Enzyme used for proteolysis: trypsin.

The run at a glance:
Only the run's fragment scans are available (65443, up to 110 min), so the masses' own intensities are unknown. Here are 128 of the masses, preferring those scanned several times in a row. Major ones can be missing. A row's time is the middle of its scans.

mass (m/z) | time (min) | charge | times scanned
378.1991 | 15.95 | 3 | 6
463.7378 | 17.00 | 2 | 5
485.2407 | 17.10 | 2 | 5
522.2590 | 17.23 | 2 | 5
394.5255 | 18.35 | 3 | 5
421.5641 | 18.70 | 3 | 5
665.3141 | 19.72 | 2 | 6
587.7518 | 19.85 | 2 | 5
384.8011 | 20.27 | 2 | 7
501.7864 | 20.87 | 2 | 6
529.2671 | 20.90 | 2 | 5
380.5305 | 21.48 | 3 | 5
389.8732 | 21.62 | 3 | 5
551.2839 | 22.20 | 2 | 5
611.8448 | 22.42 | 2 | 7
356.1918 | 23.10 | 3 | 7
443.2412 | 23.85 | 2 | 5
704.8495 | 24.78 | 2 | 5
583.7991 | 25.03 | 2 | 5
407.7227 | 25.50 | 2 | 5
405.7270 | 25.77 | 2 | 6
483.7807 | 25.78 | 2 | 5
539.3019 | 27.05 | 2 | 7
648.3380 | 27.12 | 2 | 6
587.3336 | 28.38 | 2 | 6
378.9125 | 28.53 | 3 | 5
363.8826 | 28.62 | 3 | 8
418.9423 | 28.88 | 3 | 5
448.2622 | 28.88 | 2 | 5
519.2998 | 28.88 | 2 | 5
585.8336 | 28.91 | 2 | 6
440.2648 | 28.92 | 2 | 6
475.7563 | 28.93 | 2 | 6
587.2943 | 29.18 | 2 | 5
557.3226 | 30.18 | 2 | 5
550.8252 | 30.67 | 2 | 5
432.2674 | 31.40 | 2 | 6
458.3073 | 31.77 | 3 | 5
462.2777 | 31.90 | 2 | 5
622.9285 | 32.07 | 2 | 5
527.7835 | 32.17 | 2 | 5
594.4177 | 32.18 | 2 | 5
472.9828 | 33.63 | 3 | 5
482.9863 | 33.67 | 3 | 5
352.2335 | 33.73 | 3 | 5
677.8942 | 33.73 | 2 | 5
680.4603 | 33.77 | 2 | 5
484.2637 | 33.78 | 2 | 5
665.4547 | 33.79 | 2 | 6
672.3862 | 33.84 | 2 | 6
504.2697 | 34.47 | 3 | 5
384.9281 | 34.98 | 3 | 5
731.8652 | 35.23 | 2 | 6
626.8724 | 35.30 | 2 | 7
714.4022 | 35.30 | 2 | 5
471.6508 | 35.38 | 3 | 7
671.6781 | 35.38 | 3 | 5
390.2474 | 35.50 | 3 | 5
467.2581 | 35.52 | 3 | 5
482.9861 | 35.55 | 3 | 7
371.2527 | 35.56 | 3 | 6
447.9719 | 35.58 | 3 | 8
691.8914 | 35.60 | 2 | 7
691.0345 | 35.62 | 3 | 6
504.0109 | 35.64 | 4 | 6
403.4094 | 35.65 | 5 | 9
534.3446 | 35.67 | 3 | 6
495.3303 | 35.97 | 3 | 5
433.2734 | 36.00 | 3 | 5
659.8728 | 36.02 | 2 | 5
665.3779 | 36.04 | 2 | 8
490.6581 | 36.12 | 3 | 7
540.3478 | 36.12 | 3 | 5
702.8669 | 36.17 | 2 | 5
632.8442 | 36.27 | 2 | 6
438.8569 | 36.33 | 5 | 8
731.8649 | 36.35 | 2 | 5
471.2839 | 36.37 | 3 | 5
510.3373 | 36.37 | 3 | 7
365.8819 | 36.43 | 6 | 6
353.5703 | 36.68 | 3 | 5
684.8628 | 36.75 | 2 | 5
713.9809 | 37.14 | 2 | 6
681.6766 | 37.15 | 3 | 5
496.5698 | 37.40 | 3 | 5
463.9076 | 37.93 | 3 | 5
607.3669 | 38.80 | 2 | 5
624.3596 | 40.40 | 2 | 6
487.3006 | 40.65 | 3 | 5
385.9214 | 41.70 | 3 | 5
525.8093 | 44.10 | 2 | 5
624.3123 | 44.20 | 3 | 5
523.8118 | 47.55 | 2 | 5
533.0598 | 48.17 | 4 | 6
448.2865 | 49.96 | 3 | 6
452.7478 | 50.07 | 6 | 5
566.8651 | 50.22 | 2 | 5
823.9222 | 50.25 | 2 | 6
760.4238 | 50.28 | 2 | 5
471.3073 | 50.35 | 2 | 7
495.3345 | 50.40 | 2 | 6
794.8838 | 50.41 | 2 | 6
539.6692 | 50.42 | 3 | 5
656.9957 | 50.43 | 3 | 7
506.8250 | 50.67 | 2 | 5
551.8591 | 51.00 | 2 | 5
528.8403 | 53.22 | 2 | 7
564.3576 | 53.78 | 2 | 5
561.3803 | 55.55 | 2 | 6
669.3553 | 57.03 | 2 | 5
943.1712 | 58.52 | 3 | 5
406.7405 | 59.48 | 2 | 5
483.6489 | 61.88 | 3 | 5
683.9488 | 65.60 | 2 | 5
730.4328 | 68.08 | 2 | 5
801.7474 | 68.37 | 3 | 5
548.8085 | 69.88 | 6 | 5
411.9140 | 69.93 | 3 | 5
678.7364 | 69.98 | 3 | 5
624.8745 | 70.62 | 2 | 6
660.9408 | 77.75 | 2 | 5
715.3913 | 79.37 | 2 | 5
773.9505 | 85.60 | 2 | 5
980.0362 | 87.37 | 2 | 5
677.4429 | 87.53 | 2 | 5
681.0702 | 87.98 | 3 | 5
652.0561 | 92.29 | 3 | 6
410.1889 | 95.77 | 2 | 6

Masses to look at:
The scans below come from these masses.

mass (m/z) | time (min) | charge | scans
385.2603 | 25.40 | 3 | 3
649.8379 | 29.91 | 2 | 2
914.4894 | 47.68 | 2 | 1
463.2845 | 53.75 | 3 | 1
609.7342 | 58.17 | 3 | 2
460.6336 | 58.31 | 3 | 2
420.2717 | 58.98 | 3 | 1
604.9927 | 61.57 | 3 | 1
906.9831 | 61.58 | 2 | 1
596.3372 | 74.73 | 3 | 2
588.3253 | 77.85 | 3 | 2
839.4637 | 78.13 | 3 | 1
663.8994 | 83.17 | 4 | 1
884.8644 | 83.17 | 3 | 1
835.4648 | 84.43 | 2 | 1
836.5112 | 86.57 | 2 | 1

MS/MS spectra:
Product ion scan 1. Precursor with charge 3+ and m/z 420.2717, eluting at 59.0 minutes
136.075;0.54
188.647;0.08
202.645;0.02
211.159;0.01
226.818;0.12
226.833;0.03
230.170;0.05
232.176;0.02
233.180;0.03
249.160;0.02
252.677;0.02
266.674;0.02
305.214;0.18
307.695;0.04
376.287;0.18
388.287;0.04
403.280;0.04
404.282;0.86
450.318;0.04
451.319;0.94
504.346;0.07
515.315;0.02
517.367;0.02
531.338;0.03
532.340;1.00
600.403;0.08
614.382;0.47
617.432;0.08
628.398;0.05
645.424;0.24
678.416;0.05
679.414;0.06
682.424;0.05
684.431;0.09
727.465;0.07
Peak identities: none made
Shortlist: unassigned

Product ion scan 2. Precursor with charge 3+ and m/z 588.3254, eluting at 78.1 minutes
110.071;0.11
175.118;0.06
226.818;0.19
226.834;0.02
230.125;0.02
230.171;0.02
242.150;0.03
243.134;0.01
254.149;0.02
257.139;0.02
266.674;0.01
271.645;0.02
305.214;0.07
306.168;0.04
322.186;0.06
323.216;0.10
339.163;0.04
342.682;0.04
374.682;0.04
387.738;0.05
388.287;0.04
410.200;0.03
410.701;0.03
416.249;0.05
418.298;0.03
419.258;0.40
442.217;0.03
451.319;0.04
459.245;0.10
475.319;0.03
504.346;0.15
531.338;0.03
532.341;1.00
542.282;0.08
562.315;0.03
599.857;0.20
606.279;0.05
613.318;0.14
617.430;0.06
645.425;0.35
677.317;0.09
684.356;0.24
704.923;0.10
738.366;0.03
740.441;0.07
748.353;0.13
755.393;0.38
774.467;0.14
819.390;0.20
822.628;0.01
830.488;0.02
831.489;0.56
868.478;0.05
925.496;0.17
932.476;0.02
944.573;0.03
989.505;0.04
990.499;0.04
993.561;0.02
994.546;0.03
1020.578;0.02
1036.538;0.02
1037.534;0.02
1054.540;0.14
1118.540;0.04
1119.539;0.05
Peak identities:
  110.071 immonium H
  175.118 y1
  230.125 y3 2+
  242.150 internal GIA
  243.134 internal IE
  305.214 tag ion
  322.186 y2
  339.163 y5 2+
  342.682 y6-CH4SO 2+
  374.682 y6 2+
  410.200 y7 2+
  419.258 b1
  442.217 y3-NH3
  459.245 y3
  504.346 a2
  532.341 b2
  542.282 y4-CH4SO
  606.279 y4
  613.318 y5-CH4SO
  617.430 a3
  645.425 b3
  677.317 y5
  684.356 y6-CH4SO
  748.353 y6
  755.393 y7-CH4SO
  774.467 b4
  819.390 y7
  831.489 b5
  868.478 y8-CH4SO
  925.496 y9-CH4SO
  932.476 y8
  944.573 b6
  989.505 y9
  1054.540 y10-CH4SO
  1118.540 y10
  1119.539 y10 isotope
Shortlist:
- [TMTpro]-NLIEGIAAAM[Oxidation]HFR [0.99]

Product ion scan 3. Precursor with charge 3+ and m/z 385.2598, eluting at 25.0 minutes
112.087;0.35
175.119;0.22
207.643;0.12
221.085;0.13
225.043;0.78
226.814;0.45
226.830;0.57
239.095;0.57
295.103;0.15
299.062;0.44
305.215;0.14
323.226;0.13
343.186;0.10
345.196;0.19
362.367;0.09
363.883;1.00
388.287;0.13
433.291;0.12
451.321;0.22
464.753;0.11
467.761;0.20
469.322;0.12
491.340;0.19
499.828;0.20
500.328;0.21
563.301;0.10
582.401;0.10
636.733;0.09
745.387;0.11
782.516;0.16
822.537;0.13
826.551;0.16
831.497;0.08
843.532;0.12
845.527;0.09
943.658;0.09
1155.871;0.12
Peak identities: none made
Shortlist: no confident match

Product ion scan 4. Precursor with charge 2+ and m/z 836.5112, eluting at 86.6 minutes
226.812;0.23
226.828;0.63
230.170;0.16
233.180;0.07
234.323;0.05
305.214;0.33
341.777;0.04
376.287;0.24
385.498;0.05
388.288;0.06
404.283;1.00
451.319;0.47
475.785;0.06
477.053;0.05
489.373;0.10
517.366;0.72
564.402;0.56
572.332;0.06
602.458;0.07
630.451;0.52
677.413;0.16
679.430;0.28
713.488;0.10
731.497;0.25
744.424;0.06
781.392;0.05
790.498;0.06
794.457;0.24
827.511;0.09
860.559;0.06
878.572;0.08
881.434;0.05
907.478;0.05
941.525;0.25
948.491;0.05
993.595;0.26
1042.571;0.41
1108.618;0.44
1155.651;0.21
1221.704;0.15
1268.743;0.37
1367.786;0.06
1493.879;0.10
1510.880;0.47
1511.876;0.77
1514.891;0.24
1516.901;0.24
Peak identities:
  305.214 tag ion
  376.287 a1
  404.283 b1
  451.319 y1
  489.373 a2
  517.366 b2
  564.402 y2
  602.458 a3
  630.451 b3
  679.430 y3
  713.488 b4-H2O
  731.497 b4
  794.457 y4
  827.511 p-H2O 2+
  860.559 b5-H2O
  878.572 b5
  941.525 y5
  993.595 b6
  1042.571 y6
  1108.618 b7
  1155.651 y7
  1221.704 b8
  1268.743 y8
Shortlist:
- [TMTpro]-VILTFDDLK[TMTpro] [0.99]

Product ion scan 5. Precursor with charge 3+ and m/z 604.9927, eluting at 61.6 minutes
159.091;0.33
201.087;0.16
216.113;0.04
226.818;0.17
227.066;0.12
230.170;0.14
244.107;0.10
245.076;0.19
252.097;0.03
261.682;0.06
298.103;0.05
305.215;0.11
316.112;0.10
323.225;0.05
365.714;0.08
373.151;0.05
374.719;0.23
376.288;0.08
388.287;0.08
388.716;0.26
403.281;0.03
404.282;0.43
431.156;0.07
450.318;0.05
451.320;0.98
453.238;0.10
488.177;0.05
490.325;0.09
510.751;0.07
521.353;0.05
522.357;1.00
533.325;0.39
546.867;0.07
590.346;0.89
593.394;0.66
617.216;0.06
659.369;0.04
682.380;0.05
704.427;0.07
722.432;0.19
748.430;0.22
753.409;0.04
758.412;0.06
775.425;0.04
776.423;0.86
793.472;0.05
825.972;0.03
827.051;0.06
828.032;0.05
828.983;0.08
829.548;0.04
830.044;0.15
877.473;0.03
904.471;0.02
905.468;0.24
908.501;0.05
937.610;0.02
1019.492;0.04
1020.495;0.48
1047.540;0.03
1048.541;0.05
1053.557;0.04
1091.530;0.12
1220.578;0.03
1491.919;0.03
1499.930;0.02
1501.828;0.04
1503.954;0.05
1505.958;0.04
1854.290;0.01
Peak identities:
  159.091 immonium W
  201.087 internal AE
  216.113 internal GW-CO
  227.066 internal EN[Deamidated]-H2O
  244.107 internal GW
  245.076 internal EN[Deamidated]
  261.682 y2 2+
  298.103 internal EN[Deamidated]A-H2O
  305.215 tag ion
  316.112 internal EN[Deamidated]A
  373.151 internal EGW
  376.288 a1
  404.282 b1
  431.156 internal WEN[Deamidated]
  451.320 y1
  488.177 internal GWEN[Deamidated]
  522.357 y2
  533.325 b2
  590.346 b3
  593.394 y3
  704.427 y4-H2O
  722.432 y4
  748.430 a4
  758.412 b4-H2O
  776.423 b4
  793.472 y5
  877.473 a5
  905.468 b5
  908.501 y6
  1020.495 b6
  1091.530 b7
  1220.578 b8
Shortlist:
- [TMTpro]-VEGWEN[Deamidated]AEAAK[TMTpro] [0.99]

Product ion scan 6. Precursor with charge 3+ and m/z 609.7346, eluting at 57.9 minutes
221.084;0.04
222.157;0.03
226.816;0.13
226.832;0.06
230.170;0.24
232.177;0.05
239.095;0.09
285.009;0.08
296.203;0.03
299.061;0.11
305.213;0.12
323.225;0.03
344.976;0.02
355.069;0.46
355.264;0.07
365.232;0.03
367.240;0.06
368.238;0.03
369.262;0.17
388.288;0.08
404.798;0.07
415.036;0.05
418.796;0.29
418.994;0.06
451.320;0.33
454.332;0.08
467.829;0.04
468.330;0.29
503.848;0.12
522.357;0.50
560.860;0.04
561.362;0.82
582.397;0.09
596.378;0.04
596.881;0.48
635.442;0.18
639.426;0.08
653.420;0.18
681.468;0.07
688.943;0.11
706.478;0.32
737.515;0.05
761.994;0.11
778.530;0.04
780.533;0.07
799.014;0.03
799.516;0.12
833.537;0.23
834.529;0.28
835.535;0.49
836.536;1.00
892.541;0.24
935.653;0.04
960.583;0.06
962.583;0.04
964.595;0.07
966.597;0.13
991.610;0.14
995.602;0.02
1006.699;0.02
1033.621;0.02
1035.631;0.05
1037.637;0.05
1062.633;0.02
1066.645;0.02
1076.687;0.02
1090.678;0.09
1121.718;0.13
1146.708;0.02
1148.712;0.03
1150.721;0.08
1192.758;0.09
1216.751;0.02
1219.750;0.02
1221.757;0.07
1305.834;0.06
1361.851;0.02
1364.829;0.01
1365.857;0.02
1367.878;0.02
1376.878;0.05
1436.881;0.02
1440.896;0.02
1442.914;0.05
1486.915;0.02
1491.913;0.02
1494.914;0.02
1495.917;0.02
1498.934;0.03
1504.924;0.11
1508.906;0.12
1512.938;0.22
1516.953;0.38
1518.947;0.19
Peak identities:
  305.213 tag ion
  369.262 b1 2+
  418.796 b2 2+
  451.320 y1
  468.330 b3 2+
  503.848 b4 2+
  522.357 y2
  561.362 b5 2+
  596.881 b6 2+
  635.442 y3
  653.420 b7 2+
  688.943 b8 2+
  706.478 y4
  737.515 b1
  892.541 y6
  935.653 b3
  991.610 y7
  1006.699 b4
  1090.678 y8
  1121.718 b5
  1192.758 b6
  1305.834 b7
  1376.878 b8
Shortlist:
- [TMTpro]-K[TMTpro]VVADAIAK[TMTpro] [0.99]

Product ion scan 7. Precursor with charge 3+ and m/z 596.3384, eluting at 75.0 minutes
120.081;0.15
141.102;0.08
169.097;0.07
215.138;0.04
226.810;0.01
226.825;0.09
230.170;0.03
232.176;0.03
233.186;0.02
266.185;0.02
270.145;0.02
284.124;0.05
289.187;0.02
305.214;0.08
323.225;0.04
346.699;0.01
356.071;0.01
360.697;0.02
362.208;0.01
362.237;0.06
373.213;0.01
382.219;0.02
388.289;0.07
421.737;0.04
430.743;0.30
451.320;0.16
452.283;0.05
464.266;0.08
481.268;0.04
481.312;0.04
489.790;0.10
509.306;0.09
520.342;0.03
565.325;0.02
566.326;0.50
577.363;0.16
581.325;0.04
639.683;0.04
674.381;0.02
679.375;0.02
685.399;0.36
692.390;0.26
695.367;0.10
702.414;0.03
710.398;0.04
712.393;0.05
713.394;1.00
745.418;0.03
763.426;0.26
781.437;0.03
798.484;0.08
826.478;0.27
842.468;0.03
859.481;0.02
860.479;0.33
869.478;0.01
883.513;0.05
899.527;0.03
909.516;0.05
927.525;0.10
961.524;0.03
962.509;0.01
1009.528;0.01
Peak identities: none made
Shortlist: unassigned

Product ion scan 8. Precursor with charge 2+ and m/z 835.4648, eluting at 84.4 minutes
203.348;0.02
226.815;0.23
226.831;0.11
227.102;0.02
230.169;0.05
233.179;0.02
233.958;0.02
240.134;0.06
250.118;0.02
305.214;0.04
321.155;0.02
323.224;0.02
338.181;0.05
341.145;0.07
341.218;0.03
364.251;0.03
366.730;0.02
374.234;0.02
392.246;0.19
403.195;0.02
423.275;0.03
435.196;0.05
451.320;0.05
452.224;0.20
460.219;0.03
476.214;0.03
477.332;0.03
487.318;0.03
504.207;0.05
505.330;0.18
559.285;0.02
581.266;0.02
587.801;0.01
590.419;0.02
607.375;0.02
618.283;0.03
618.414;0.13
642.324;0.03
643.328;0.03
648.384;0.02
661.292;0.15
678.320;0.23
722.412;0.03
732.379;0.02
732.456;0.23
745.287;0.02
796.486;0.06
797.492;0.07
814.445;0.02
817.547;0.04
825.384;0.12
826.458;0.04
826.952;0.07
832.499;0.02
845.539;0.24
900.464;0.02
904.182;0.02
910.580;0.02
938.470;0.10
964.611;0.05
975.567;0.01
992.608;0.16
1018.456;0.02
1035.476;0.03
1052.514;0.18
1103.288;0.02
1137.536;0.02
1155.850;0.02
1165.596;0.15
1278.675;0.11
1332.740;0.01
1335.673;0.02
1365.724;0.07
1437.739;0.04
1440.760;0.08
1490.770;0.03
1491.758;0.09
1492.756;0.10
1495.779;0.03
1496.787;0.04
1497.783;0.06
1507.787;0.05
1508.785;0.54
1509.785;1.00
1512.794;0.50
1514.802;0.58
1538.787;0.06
Peak identities:
  305.214 tag ion
  321.155 y2-NH3
  338.181 y2
  341.145 internal PEN
  341.218 internal IIN
  364.251 a1
  392.246 b1
  435.196 y3-NH3
  452.224 y3
  477.332 a2
  487.318 b2-H2O
  504.207 internal PENY
  505.330 b2
  581.266 y4
  590.419 a3
  618.414 b3
  661.292 y5-NH3
  678.320 y5
  732.456 b4
  817.547 a5
  825.384 y6
  826.458 p-H2O 2+
  826.952 p-NH3 2+
  845.539 b5
  938.470 y7
  964.611 a6
  992.608 b6
  1052.514 y8
  1165.596 y9
  1278.675 y10
  1332.740 b9
Shortlist:
- [TMTpro]-SIINLFPENYR [0.99]

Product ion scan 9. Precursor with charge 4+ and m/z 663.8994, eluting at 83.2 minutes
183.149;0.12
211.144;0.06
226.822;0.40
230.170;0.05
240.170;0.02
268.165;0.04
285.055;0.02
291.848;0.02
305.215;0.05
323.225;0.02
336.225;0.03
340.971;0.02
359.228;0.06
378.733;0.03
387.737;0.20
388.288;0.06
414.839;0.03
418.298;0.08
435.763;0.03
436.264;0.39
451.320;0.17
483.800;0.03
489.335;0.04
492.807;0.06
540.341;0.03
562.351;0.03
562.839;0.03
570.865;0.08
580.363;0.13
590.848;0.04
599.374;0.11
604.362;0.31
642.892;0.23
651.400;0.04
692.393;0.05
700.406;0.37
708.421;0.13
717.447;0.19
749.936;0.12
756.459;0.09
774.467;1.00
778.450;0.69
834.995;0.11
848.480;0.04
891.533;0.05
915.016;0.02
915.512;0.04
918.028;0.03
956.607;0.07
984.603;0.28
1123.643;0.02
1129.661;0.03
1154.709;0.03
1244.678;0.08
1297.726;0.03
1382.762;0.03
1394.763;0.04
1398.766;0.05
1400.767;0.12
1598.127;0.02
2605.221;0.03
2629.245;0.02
Peak identities:
  183.149 internal PL-CO
  211.144 internal PL
  268.165 internal LGP
  305.215 tag ion
  418.298 b1
  451.320 y1
  489.335 b2
  562.351 y2-H2O
  570.865 y5 2+
  580.363 y2
  599.374 y6 2+
  604.362 b3
  642.892 y7 2+
  651.400 y3
  692.393 internal DSGK[TMTpro]
  700.406 y8 2+
  708.421 y4
  717.447 b4
  749.936 y9 2+
  756.459 b5-H2O
  774.467 b5
  778.450 y10 2+
  834.995 y11 2+
  891.533 y12 2+
  956.607 a7
  984.603 b7
  1154.709 b9
Shortlist:
- [TMTpro]-LADLGPLIGVDSGK[TMTpro]GAEK[TMTpro] [0.99]

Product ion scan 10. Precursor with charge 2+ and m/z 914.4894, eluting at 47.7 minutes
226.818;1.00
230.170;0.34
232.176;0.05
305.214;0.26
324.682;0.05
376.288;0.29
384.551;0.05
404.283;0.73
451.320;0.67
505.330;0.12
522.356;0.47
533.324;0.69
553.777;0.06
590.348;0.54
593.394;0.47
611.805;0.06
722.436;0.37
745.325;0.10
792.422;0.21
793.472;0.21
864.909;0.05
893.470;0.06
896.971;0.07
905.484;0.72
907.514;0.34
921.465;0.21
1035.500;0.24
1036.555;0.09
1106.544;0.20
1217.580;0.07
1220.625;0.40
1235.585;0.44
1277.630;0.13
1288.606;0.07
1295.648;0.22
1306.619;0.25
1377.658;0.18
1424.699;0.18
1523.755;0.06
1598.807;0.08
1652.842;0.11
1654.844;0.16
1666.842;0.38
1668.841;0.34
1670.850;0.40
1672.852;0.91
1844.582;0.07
Compared with scan 5, this peptide measures about 15.01 Da heavier. The peaks in common include that scan's b1, b2, b3, y1, y2, y3, y4 and y5. Shifted by that mass: that scan's b6 to 1035.500, b7 to 1106.544, b8 to 1235.585.
Peak identities:
  305.214 tag ion
  376.288 a1
  404.283 b1
  451.320 y1
  505.330 a2
  522.356 y2
  533.324 b2
  590.348 b3
  593.394 y3
  722.436 y4
  792.422 b4
  793.472 y5
  893.470 a5
  905.484 p-H2O 2+
  907.514 y6
  921.465 b5
  1035.500 b6
  1036.555 y7
  1106.544 b7
  1217.580 b8-H2O
  1220.625 y8-H2O
  1235.585 b8
  1277.630 y9-H2O
  1288.606 b9-H2O
  1295.648 y9
  1306.619 b9
  1377.658 b10
  1424.699 y10
Shortlist:
- [TMTpro]-VEGW[Oxidation]ENAEAAK[TMTpro] [0.90]

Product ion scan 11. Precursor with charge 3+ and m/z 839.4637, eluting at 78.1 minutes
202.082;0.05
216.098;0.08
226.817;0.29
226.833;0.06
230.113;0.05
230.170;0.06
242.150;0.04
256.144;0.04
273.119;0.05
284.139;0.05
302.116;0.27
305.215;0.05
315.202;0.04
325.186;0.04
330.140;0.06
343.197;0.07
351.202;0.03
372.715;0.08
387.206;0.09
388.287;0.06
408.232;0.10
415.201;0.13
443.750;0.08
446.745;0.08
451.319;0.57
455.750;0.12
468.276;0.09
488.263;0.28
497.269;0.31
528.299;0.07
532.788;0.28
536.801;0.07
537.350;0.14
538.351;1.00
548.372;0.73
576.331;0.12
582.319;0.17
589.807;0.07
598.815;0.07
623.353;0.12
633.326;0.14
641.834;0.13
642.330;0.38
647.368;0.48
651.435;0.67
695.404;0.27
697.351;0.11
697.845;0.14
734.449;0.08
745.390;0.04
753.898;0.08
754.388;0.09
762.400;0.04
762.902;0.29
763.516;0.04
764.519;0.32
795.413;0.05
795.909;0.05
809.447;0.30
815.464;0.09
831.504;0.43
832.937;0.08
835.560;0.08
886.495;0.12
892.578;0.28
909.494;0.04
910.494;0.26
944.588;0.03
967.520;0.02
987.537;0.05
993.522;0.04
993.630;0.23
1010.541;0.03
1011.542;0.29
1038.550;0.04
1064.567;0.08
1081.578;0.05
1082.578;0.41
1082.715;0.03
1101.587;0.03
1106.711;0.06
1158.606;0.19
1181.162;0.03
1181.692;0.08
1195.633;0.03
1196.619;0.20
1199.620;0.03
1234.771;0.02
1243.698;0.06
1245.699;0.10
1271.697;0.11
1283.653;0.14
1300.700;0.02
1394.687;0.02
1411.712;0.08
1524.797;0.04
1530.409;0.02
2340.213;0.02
Peak identities:
  216.098 internal TGG
  230.113 internal ATG
  273.119 internal TGGG
  302.116 internal PGM[Oxidation]
  305.215 tag ion
  325.186 internal GGIP
  415.201 internal IPGM[Oxidation]
  451.319 y1
  548.372 y2
  576.331 b3
  623.353 y8 2+
  647.368 b4
  734.449 y3
  815.464 b6
  831.504 y4
  886.495 b7
  944.588 y5
  987.537 b8
  1101.587 b10
  1158.606 b11
  1181.692 y8-CH4SO
  1243.698 a12
  1245.699 y8
  1271.697 b12
Shortlist:
- [TMTpro]-AEAAPAATGGGIPGM[Oxidation]LPWPK[TMTpro] [0.99]
Probable co-eluting peptide: [TMTpro]-YNLNTTANSQLTGALLSK[TMTpro] (3+), giving y2 538.351, b2 582.319, y3 651.435, b3 695.404, y4 764.519, b4 809.447, y5 835.560, y6 892.578, b5 910.494, y7 993.630, b6 1011.542, b7 1082.578, y8 1106.711, b8 1196.619, y9 1234.771, b9 1283.653, b10 1411.712, b11 1524.797

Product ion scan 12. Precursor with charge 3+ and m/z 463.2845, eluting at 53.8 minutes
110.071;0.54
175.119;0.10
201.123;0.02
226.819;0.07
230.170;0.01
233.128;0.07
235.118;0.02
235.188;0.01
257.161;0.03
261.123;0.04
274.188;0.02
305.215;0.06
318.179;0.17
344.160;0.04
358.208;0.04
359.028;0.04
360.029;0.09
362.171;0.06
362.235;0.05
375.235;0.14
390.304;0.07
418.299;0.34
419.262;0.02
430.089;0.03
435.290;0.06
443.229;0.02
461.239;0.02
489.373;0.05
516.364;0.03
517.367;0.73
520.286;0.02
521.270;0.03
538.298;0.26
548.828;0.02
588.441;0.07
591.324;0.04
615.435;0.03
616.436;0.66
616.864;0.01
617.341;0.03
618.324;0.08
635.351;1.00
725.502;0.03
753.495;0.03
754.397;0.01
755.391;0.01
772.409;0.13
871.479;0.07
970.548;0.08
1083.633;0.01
Peak identities:
  110.071 immonium H
  175.119 y1
  201.123 internal TV
  233.128 internal PY-CO
  235.118 internal HP
  257.161 y2-NH3
  261.123 internal PY
  274.188 y2
  305.215 tag ion
  318.179 y5 2+
  344.160 internal PYT-H2O
  358.208 y3-NH3
  362.171 internal PYT
  375.235 y3
  390.304 a1
  418.299 b1
  461.239 internal PYTV
  489.373 a2
  517.367 b2
  520.286 y4-H2O
  521.270 y4-NH3
  538.298 y4
  548.828 b7-H2O 2+
  588.441 a3
  616.436 b3
  617.341 y5-H2O
  618.324 y5-NH3
  635.351 y5
  725.502 a4
  753.495 b4
  754.397 y6-H2O
  755.391 y6-NH3
  772.409 y6
  871.479 y7
  970.548 y8
Shortlist:
- [TMTpro]-LVVHPYTVR [0.99]

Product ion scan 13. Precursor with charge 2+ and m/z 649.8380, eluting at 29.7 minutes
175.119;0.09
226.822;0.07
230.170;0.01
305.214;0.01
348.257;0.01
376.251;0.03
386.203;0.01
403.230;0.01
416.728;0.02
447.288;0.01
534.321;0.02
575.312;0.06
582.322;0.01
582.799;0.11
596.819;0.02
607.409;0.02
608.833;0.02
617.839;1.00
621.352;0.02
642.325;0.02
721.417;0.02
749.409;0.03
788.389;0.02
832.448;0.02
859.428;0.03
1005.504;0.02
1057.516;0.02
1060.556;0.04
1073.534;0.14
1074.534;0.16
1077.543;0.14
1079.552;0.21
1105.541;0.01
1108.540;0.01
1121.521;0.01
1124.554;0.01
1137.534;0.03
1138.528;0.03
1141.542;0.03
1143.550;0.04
Peak identities:
  175.119 y1
  305.214 tag ion
  348.257 a1
  376.251 b1
  386.203 y3-NH3
  403.230 y3
  447.288 b2
  534.321 b3
  617.839 p-CH4SO 2+
  621.352 b4
  721.417 a5
  749.409 b5
  788.389 y7-CH4SO
  832.448 b6-CH4SO
  859.428 y8-CH4SO
  1060.556 b8-CH4SO
  1124.554 b8
Shortlist:
- [TMTpro]-AASSQM[Oxidation]LDR [0.90]

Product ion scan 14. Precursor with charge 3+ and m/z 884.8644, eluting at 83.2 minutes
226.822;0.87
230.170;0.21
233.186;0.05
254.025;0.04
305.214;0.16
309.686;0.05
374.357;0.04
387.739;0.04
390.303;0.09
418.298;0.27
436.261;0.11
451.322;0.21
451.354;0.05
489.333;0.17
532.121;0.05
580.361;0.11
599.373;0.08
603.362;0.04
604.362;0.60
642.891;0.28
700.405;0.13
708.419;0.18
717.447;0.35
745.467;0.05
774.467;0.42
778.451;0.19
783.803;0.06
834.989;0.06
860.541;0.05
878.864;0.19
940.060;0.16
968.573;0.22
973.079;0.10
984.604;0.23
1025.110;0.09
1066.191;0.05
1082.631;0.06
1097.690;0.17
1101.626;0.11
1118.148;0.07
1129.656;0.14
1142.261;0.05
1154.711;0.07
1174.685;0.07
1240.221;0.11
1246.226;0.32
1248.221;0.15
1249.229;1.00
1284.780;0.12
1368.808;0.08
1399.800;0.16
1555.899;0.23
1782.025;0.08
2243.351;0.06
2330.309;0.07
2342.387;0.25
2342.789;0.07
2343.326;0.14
The same neutral mass as scan 9, at another charge and at about the same time. Recurring here: that scan's y1, y2, y4, y6 2+, y7 2+, y8 2+, y10 2+ and y11 2+.
Peak identities:
  305.214 tag ion
  390.303 a1
  418.298 b1
  451.322 y1
  489.333 b2
  580.361 y2
  599.373 y6 2+
  604.362 b3
  642.891 y7 2+
  700.405 y8 2+
  708.419 y4
  717.447 b4
  774.467 b5
  778.451 y10 2+
  834.989 y11 2+
  878.864 p-H2O 3+
  940.060 y13 2+
  968.573 y14 2+
  973.079 b14 2+
  984.604 b7
  1025.110 y15 2+
  1082.631 y16 2+
  1097.690 b8
  1101.626 b17 2+
  1118.148 y17 2+
  1154.711 b9
  1284.780 y7
  1368.808 b11
  1399.800 y8
  1555.899 y10
Shortlist:
- [TMTpro]-LADLGPLIGVDSGK[TMTpro]GAEK[TMTpro] [0.99]

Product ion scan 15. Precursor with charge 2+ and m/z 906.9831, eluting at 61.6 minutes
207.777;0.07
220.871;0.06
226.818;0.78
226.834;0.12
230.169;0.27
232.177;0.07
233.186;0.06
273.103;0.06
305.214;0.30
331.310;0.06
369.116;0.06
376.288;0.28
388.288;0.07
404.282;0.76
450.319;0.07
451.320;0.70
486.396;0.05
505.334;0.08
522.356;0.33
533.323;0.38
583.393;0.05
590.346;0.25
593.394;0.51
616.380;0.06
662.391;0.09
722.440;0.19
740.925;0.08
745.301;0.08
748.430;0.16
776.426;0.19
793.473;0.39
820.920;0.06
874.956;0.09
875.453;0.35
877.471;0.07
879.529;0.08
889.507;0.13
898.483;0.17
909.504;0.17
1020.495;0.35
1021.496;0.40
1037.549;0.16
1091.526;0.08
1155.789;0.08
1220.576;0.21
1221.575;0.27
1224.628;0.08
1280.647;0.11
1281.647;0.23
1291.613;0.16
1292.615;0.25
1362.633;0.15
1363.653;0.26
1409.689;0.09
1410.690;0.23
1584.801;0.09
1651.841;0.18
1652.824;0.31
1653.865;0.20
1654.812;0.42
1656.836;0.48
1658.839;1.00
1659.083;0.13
Same neutral mass as scan 5, at another charge and at about the same time. Shared peaks include scan 5's b6, b7, b8, y1, y2, y3, y4 and y5.
Peak identities:
  305.214 tag ion
  376.288 a1
  404.282 b1
  451.320 y1
  505.334 a2
  522.356 y2
  533.323 b2
  590.346 b3
  593.394 y3
  722.440 y4
  748.430 a4
  776.426 b4
  793.473 y5
  1020.495 b6
  1021.496 b6 isotope
  1037.549 y7
  1091.526 b7
  1220.576 b8
  1221.575 b8 isotope
  1280.647 y9
  1291.613 b9
  1409.689 y10
Shortlist:
- [TMTpro]-VEGWEN[Deamidated]AEAAK[TMTpro] [0.99]

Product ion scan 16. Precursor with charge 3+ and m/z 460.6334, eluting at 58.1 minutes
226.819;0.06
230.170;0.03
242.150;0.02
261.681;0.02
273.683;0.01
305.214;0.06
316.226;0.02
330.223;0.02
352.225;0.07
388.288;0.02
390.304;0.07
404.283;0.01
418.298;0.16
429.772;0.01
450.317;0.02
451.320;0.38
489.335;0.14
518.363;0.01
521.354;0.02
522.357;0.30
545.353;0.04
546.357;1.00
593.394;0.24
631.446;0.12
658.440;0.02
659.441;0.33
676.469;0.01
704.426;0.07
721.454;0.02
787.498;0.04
Peak identities:
  242.150 internal IQ
  261.681 y2 2+
  305.214 tag ion
  390.304 a1
  418.298 b1
  451.320 y1
  489.335 b2
  518.363 a3
  522.357 y2
  546.357 b3
  593.394 y3
  631.446 a4
  659.441 b4
  704.426 y4-NH3
  721.454 y4
  787.498 b5
Shortlist:
- [TMTpro]-IAGIQAAK[TMTpro] [0.99]

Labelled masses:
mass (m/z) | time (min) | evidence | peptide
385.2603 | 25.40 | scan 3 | unassigned
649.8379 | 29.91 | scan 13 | [TMTpro]-AASSQM[Oxidation]LDR
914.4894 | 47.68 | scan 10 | [TMTpro]-VEGW[Oxidation]ENAEAAK[TMTpro]
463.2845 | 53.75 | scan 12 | [TMTpro]-LVVHPYTVR
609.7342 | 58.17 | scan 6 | [TMTpro]-K[TMTpro]VVADAIAK[TMTpro]
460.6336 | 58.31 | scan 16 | [TMTpro]-IAGIQAAK[TMTpro]
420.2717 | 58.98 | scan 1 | unassigned
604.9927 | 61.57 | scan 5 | [TMTpro]-VEGWEN[Deamidated]AEAAK[TMTpro]
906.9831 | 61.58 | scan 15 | [TMTpro]-VEGWEN[Deamidated]AEAAK[TMTpro]
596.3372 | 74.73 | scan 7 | unassigned
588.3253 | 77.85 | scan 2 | [TMTpro]-NLIEGIAAAM[Oxidation]HFR
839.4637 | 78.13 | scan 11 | [TMTpro]-AEAAPAATGGGIPGM[Oxidation]LPWPK[TMTpro]
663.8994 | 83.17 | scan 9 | [TMTpro]-LADLGPLIGVDSGK[TMTpro]GAEK[TMTpro]
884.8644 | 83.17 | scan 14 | [TMTpro]-LADLGPLIGVDSGK[TMTpro]GAEK[TMTpro]
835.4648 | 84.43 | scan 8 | [TMTpro]-SIINLFPENYR
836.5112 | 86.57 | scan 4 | [TMTpro]-VILTFDDLK[TMTpro]